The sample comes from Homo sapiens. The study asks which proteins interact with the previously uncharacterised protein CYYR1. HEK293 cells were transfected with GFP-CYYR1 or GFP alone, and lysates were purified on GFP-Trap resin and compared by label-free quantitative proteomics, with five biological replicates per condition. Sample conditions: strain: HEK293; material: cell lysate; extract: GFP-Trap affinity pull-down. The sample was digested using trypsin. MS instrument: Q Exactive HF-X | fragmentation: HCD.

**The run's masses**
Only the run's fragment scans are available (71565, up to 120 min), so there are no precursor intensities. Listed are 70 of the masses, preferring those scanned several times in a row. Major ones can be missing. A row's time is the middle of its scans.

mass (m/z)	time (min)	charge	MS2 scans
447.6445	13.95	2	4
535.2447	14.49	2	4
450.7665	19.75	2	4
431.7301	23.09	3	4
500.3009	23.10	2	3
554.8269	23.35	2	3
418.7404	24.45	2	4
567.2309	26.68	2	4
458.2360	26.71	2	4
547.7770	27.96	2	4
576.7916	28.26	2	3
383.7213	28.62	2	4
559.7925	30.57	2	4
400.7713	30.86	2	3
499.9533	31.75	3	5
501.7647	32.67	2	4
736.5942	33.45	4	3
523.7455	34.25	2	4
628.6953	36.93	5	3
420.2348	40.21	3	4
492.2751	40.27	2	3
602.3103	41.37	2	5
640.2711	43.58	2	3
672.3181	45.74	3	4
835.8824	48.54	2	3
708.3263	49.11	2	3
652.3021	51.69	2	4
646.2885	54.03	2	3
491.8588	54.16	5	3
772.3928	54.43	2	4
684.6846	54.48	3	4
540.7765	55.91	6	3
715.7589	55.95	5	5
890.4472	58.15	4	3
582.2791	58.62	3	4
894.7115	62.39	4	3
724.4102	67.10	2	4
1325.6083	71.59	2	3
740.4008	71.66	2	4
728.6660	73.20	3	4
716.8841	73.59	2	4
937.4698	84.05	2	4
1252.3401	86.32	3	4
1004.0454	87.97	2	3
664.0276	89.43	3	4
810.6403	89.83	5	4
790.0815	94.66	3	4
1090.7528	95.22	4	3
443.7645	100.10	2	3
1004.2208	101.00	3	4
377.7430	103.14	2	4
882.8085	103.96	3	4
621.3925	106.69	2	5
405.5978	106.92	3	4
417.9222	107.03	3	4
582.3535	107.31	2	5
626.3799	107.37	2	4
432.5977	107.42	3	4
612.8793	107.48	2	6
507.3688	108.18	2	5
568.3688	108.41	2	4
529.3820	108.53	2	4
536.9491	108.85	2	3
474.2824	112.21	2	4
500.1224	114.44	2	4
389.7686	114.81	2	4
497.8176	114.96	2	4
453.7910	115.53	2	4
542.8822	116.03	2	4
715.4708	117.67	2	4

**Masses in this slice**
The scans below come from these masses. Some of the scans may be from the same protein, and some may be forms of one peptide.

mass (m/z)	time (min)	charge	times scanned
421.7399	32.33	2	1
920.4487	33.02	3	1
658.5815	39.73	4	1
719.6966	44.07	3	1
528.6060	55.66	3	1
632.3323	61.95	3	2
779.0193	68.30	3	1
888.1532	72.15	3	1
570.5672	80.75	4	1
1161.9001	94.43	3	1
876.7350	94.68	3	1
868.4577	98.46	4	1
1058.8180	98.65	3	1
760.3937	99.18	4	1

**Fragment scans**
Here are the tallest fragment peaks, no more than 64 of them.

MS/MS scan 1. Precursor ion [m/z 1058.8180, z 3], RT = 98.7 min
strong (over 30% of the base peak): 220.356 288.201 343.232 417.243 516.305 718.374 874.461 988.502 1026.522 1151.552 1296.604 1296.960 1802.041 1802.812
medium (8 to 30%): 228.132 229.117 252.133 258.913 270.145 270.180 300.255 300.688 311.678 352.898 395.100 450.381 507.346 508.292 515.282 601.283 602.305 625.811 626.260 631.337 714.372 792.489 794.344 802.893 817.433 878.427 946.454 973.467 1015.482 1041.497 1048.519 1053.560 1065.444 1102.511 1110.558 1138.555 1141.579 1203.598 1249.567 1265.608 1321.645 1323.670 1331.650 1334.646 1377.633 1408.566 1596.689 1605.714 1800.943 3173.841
Labelled peaks: y2 +LR 288.201, y3 +E 417.243, y4 +V 516.305, y5 +D 631.337, y6 +S 718.374, y7 +V 817.433, y8 +G 874.461, y9 +N 988.502, y10 +Y 1151.552, y11 +N 1265.608, y14 +SDE 1596.689, b3 +VIG 270.180, b6 +ESD 601.283, b7 +I 714.372, b9 +MQ 973.467, b10 +E 1102.511, b11 +F 1249.567, y12-NH3 1377.633, DI internal 229.117
Match: VIGESDIMQEFLSESDENYNGVSDVELR, probability 99%
Protein: Sorting nexin-27 (SNX27, Q96L92)

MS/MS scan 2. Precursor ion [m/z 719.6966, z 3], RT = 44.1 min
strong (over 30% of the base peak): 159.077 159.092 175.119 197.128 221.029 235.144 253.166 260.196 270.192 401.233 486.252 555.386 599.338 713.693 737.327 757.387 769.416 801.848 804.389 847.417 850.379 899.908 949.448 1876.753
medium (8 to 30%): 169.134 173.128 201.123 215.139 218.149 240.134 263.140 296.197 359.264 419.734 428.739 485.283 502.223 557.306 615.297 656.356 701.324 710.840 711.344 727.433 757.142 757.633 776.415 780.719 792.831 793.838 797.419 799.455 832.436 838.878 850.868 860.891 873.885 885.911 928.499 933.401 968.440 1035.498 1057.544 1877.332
Labelled peaks: y2 +IK 260.196, y3 +V 359.264, y5 +PV 555.386, y7 +DE 799.455, y8 +E 928.499, y9 +E 1057.544, b2 +IR 270.192, b3 +M 401.233, b3 2+ 201.123, b5 +PT 599.338, b6 +K 727.433, b7 2+ +E 428.739, b8 2+ +D 486.252, b10 2+ +EE 615.297, b12 2+ +ED 737.327, b13 2+ +E 801.848, b14 2+ +P 850.379, b15 2+ +V 899.908, b16 2+ +V 949.448, b2-NH3 253.166, b7-H2O 2+ 419.734, b13-H2O 2+ 792.831, parent-H2O 3+ 713.693, PV-CO internal 169.134, PV internal 197.128, PVV internal 296.197
Match: IRMPTKEDEEEDEPVVIK, probability 99%
Protein: Targeting protein for Xklp2 (TPX2, Q9ULW0)

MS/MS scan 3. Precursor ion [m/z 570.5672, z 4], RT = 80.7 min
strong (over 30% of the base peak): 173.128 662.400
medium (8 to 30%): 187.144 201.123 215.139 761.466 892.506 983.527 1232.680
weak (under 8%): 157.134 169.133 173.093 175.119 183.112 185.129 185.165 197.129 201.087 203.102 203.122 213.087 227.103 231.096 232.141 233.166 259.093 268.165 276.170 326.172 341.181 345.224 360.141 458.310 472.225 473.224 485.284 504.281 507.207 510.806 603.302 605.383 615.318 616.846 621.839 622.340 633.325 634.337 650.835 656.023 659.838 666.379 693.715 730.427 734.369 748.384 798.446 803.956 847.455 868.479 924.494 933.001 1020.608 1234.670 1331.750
Labelled peaks: y1 +R 175.119, y2 +G 232.141, y3 +I 345.224, y4 +I 458.310, y5 +F 605.383, y6 +G 662.400, y7 +V 761.466, y8 +M 892.506, y9 +K 1020.608, y9 2+ 510.806, y11 +PD 1232.680, y11 2+ 616.846, y12 +V 1331.750, y12 2+ 666.379, y13 2+ +K 730.427, y14 2+ +F 803.956, y15 2+ +E 868.479, y16 2+ +E 933.001, y16 3+ 622.340, y17 2+ +T 983.527, y17 3+ 656.023, y18 3+ +I 693.715, b2 +TV 201.123, y16-NH3 2+ 924.494, b2-H2O 183.112, a2 173.128, VP-CO internal 169.133, IT-CO internal 187.144, VP internal 197.129, TE-CO internal 203.102, PD internal 213.087, IT internal 215.139, TE internal 231.096, EE internal 259.093, FK internal 276.170, PDK internal 341.181, TEE internal 360.141, PDKM internal 472.225, ITEE internal 473.224, EFKV internal 504.281, TEEF internal 507.207
Match: TVITEEFKVPDKMVGFIIGR, probability 99%
Protein: Far upstream element-binding protein 3 (FUBP3, Q96I24)

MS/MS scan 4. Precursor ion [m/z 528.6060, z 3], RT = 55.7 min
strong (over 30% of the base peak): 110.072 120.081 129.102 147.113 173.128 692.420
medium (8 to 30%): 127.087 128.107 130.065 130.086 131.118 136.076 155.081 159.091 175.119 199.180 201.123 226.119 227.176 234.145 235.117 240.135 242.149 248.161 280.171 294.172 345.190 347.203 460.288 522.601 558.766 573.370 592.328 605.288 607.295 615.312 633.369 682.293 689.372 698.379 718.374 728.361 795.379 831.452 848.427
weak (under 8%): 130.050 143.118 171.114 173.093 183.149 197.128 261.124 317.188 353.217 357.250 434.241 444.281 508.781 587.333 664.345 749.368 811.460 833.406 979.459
Labelled peaks: y1 +K 147.113, y2 +T 248.161, y3 +W 434.241, y5 +EW 749.368, y6 +V 848.427, y7 +M 979.459, y8 2+ +H 558.766, y9 2+ +P 607.295, y1-H2O 129.102, y1-NH3 130.086, b2-H2O 240.135, b3-H2O 353.217, b5-H2O 587.333, b5-H2O 2+ 294.172, b6-H2O 718.374, parent-H2O 3+ 522.601, imm. H 110.072, imm. W 159.091
Match: EKLPHMVEWWTK, probability 99%
Protein: 7-methylguanosine phosphate-specific 5'-nucleotidase (NT5C3B, Q969T7)

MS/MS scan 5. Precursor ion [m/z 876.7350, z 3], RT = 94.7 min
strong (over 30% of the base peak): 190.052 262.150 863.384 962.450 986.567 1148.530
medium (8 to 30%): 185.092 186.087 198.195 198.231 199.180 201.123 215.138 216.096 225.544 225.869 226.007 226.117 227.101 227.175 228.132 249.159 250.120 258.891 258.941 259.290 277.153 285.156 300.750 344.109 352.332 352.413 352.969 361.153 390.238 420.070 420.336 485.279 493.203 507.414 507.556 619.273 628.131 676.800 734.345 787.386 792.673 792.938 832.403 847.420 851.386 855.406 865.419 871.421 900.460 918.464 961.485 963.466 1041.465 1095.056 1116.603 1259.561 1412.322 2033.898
Labelled peaks: y2 +CK 250.120, y4 +NE 493.203, y6 +QL 734.345, y7 +E 863.384, y8 +V 962.450, y9 +W 1148.530, b1 +[Acetyl]-M[Oxidation] 190.052, b11 2+ 676.800, y3-H2O 361.153, y10-NH3 1259.561
Match: [Acetyl]-M[Oxidation]DDKAFTKELDQWVEQLNECK, probability 90%
Protein: Serine/threonine-protein phosphatase 2A catalytic subunit beta isoform (PPP2CB, P62714)

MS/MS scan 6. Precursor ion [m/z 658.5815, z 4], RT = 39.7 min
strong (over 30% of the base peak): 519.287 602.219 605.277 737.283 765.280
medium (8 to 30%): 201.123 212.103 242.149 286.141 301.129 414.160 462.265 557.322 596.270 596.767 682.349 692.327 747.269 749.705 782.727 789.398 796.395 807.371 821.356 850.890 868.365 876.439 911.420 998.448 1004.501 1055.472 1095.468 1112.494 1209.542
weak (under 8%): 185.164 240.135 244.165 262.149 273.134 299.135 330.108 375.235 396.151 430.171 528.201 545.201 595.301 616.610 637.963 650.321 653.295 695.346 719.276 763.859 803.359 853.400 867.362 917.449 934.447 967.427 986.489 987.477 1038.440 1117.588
Labelled peaks: y6 692.327, y7 +E 821.356, y8 +L 934.447, y14 2+ 853.400, y15 2+ +K 917.449, y17 3+ +IH 695.346, y18 3+ +Y 749.705, y19 3+ +V 782.727, b3 +GDI 286.141, y7-H2O 803.359
Match: GDIVYIHKEVDKNWLEGEHHGR, probability 90%
Protein: Vinexin (SORBS3, O60504)

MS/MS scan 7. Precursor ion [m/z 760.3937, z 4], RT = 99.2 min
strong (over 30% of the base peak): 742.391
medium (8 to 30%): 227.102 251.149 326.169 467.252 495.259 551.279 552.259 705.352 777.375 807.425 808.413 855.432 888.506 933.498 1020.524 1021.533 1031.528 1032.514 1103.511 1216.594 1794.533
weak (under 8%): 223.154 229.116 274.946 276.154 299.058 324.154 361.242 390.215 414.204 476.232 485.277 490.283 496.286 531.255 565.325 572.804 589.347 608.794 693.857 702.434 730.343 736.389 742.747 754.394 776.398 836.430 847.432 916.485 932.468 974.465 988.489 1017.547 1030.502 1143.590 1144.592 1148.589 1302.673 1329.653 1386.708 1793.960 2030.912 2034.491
Labelled peaks: y4 496.286, y6 2+ +PW 390.215, y7 +G 836.430, y8 +P 933.498, y8 2+ 467.252, y13 1386.708, y13 2+ 693.857, y14 2+ +P 742.391, y14 3+ 495.259, y16 2+ +PE 855.432, b6 730.343, b7 2+ +P 414.204, b8 +F 974.465, b9 +E 1103.511, b9 2+ 552.259, b10 +L 1216.594, b10 2+ 608.794, b11 +I 1329.653, y8-NH3 916.485, y11-NH3 1143.590, b12-NH3 2+ 705.352, b18-NH3 2+ 988.489, LH-CO internal 223.154, PE internal 227.102, LH internal 251.149, PEP internal 324.154, PPEGGL internal 551.279
Match: DPVRDFPFELIPEPPEGGLPGPWALHR, probability 90%
Protein: N-terminal kinase-like protein (SCYL1, Q96KG9)
Probable second peptide in the scan: TSATKGTGLDEAMEWLVETLK, 3+, precursor 760.72. Ions: y3 361.242, y4 490.283, y5 589.347, y6 702.434, y7 888.506, y8 1017.547, y9 1148.589

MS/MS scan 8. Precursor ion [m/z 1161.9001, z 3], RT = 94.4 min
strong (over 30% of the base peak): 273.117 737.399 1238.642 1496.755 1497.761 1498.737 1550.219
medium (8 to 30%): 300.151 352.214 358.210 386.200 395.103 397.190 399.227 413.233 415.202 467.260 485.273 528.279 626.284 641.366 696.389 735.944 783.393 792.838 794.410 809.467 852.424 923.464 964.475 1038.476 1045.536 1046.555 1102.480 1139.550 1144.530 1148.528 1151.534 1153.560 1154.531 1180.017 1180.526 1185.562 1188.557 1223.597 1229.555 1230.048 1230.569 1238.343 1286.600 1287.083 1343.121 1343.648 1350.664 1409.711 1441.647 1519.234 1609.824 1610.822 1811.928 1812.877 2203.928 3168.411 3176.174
Labelled peaks: y7 737.399, y8 +D 852.424, y9 +A 923.464, y10 +D 1038.476, y22 2+ 1151.534, y23 2+ +G 1180.017, y24 2+ +V 1229.555, b3 +ASN 273.117, b4 +L 386.200, y23 2+ isotope 1180.526, y24 2+ isotope 1230.048
Match: ASNLPMSVIIVGVGGADFEAM[Oxidation]EQLDADGGPLHTR, probability 90%
Protein: Copine-1 (CPNE1, Q99829)
Probable second peptide in the scan: LGEIVTTIPTIGFNVETVEYK, 2+, precursor 1162.12. Ions: b3 300.151, b4 413.233, y10 1185.562, y13 1496.755, y16 1811.928

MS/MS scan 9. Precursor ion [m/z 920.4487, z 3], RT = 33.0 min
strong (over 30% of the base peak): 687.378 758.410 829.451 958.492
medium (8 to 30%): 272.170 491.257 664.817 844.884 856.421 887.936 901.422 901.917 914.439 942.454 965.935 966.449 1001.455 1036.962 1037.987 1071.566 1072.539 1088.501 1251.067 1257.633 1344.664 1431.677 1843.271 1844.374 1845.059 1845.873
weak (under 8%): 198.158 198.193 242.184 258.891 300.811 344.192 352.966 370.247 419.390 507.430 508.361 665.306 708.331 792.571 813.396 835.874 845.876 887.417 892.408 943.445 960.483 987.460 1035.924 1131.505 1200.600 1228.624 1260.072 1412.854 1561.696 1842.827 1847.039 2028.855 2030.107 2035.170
Labelled peaks: y5 491.257, y7 +PV 687.378, y7 2+ 344.192, y8 +A 758.410, y9 +A 829.451, y10 +E 958.492, y11 +I 1071.566, y12 +E 1200.600, y13 +G 1257.633, y14 +S 1344.664, y15 +S 1431.677, y22 2+ 1131.505, b2 +KI 242.184, b3 +Q 370.247, b7 813.396, b8 +E 942.454, b11 2+ +EKE 664.817, b12 2+ +S 708.331, b15 2+ +SGE 844.884, b16 2+ +I 901.422, b17 2+ +E 965.935, b18 2+ +A 1001.455, b19 2+ +A 1036.962, y24-NH3 2+ 1251.067, b15-H2O 2+ 835.874, b16-H2O 2+ 892.408, parent-H2O 3+ 914.439, b16 2+ isotope 901.917
Match: KIQQGEEEEKESSGEIEAAPVTGTGR, probability 99%
Protein: HEAT repeat-containing protein 6 (HEATR6, Q6AI08)

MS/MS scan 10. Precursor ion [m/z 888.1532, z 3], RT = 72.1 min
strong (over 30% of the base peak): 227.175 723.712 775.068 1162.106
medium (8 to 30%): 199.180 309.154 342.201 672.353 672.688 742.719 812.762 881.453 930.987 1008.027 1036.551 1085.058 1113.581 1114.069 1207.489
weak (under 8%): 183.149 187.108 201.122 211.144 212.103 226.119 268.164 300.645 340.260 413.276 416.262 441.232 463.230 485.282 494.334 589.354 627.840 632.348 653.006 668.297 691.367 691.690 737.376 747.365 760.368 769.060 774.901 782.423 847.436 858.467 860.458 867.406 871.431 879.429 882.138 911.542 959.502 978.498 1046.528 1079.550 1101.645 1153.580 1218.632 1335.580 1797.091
Labelled peaks: y3 +QLR 416.262, y14 2+ 782.423, y17 2+ +PAE 930.987, y18 2+ +G 959.502, y19 2+ +P 1008.027, y20 2+ +G 1036.551, y21 2+ +P 1085.058, y22 2+ +G 1113.581, y23 2+ +P 1162.106, y23 3+ 775.068, y24 2+ +L 1218.632, y24 3+ 812.762, b2 +IL 227.175, b3 +L 340.260, b5 +PG 494.334, y7-H2O 881.453, y7-H2O 2+ 441.232, y23-NH3 2+ 1153.580, a2 199.180, parent-H2O 3+ 882.138, GPG internal 212.103, GPA internal 226.119, LPG internal 268.164, PGPG internal 309.154, PGPGPG internal 463.230, PRPWAE internal 737.376
Match: ILLPGPGPGPAEPVASGPRPWAEQLR, probability 90%
Protein: Serine/threonine-protein kinase N3 (PKN3, Q6P5Z2)

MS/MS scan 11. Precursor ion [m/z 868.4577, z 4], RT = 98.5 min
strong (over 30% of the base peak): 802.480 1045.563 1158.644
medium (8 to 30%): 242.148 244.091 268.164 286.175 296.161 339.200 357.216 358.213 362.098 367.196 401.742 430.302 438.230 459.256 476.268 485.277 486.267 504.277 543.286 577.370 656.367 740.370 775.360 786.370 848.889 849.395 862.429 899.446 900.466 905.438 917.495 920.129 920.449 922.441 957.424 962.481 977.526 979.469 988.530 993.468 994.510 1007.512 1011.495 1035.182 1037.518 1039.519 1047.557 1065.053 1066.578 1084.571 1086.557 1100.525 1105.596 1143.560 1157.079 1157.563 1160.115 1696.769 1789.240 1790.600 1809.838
Labelled peaks: y4 430.302, y5 +F 577.370, y7 +PQ 802.480, y7 2+ 401.742, y8 +D 917.495, y8 2+ 459.256, y9 +A 988.530, y10 +G 1045.563, y11 +L 1158.644, b3 +TLA 286.175, b4 +A 357.216, b5 +F 504.277, b19 2+ 1100.525, b20 2+ +I 1157.079, y8-NH3 900.466, b3-H2O 268.164, b4-H2O 339.200, b5-H2O 486.267, LGA internal 242.148, GAD internal 244.091, PQFGL internal 543.286
Match: TLAAFPAEKESEWKGPFYFILGADPQFGLIK, probability 90%
Protein: Serine/threonine-protein phosphatase CPPED1 (CPPED1, Q9BRF8)

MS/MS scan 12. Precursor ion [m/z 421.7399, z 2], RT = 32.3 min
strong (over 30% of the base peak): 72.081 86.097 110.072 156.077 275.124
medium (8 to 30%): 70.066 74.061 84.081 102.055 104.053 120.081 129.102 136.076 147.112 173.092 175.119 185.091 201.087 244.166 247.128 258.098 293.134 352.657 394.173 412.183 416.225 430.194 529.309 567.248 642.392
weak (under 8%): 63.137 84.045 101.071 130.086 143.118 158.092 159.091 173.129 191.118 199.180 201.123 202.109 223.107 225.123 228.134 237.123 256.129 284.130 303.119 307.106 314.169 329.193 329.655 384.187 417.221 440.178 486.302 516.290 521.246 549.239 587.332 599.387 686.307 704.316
Labelled peaks: y1 +R 175.119, y3 +GP 329.193, y4 +S 416.225, y5 +I 529.309, y6 +L 642.392, b2 +AE 201.087, b3 +L 314.169, y1-NH3 158.092, a2 173.092, imm. P 70.066, imm. E-H2O 84.045, imm. L/I 86.097, imm. E 102.055
Match: AELISGPR, probability 99%
Protein: Vitamin K-dependent gamma-carboxylase (GGCX, P38435)

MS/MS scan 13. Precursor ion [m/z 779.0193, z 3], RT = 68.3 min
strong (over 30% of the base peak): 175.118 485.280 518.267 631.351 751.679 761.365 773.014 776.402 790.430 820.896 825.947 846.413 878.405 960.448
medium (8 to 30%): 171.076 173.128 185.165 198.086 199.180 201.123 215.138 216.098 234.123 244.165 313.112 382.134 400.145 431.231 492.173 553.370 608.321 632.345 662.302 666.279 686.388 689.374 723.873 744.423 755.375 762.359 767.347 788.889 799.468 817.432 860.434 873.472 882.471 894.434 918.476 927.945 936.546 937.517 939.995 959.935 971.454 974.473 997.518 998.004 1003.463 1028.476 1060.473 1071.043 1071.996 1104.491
Labelled peaks: y1 +R 175.118, y4 +GAQ 431.231, y5 +S 518.267, y6 +L 631.351, y7 +I 744.423, y8 +E 873.472, y11 2+ +RGE 608.321, y13 2+ +FM[Oxidation] 755.375, y14 2+ +M 820.896, y15 2+ +D 878.405, y16 2+ +Y 959.935, y17 2+ +S 1003.463, y18 2+ +N 1060.473, b2 +QS 216.098, y14-CH4SO 2+ 788.889, y15-CH4SO 2+ 846.413, y17-CH4SO 2+ 971.454, y18-CH4SO 2+ 1028.476, b2-H2O 198.086, b3-NH3 313.112, b4-NH3 400.145, parent-H2O 3+ 773.014
Match: QSNSYDMFM[Oxidation]RGEEILSGAQR, probability 90%; else QSNSYDM[Oxidation]FMRGEEILSGAQR, probability 5%
Protein: Aspartate--tRNA ligase, cytoplasmic (DARS1, P14868)
Probable second peptide in the scan: TSKETDVVNFDDIASSENLLHLTANRPK, 4+, precursor 779.40. Ions: y2 244.165, y6 686.388, b7 761.365, y7 799.468, b8 860.434, b9 974.473

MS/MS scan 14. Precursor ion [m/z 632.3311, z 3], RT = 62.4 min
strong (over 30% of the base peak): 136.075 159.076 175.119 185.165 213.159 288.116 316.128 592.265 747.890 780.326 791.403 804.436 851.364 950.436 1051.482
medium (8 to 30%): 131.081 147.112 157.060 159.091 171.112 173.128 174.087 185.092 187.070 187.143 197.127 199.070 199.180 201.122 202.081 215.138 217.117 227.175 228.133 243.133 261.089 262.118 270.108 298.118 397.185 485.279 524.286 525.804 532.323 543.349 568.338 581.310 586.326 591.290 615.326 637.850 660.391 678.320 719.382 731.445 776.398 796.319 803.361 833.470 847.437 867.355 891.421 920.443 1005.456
Labelled peaks: y1 +R 175.119, y9 2+ 524.286, y10 2+ +N 581.310, y11 2+ +L 637.850, y12 2+ +Y 719.382, y13 2+ +G 747.890, y14 2+ +L 804.436, b2 +TG 159.076, b3 +E 288.116, b3-H2O 270.108, a2 131.081, imm. Y 136.075
Match: TGELGYLNPGVFTQSRR, probability 99%
Protein: Vitamin K-dependent gamma-carboxylase (GGCX, P38435)

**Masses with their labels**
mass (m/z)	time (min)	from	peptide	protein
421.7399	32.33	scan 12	AELISGPR	GGCX
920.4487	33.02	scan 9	KIQQGEEEEKESSGEIEAAPVTGTGR	HEATR6
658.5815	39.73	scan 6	GDIVYIHKEVDKNWLEGEHHGR	SORBS3
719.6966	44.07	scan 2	IRMPTKEDEEEDEPVVIK	TPX2
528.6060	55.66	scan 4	EKLPHMVEWWTK	NT5C3B
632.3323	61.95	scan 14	TGELGYLNPGVFTQSRR	GGCX
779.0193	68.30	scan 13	QSNSYDMFM[Oxidation]RGEEILSGAQR (site uncertain)	DARS1
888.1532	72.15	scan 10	ILLPGPGPGPAEPVASGPRPWAEQLR	PKN3
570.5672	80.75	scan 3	TVITEEFKVPDKMVGFIIGR	FUBP3
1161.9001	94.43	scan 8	ASNLPMSVIIVGVGGADFEAM[Oxidation]EQLDADGGPLHTR	CPNE1
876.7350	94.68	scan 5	[Acetyl]-M[Oxidation]DDKAFTKELDQWVEQLNECK	PPP2CB
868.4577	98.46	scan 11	TLAAFPAEKESEWKGPFYFILGADPQFGLIK	CPPED1
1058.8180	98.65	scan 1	VIGESDIMQEFLSESDENYNGVSDVELR	SNX27
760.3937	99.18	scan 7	DPVRDFPFELIPEPPEGGLPGPWALHR	SCYL1

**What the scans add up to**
- Scans 12 and 14: 2 peptides of Vitamin K-dependent gamma-carboxylase (GGCX, P38435). These scans cover residues 22-29 and 420-436 of its 758 residues.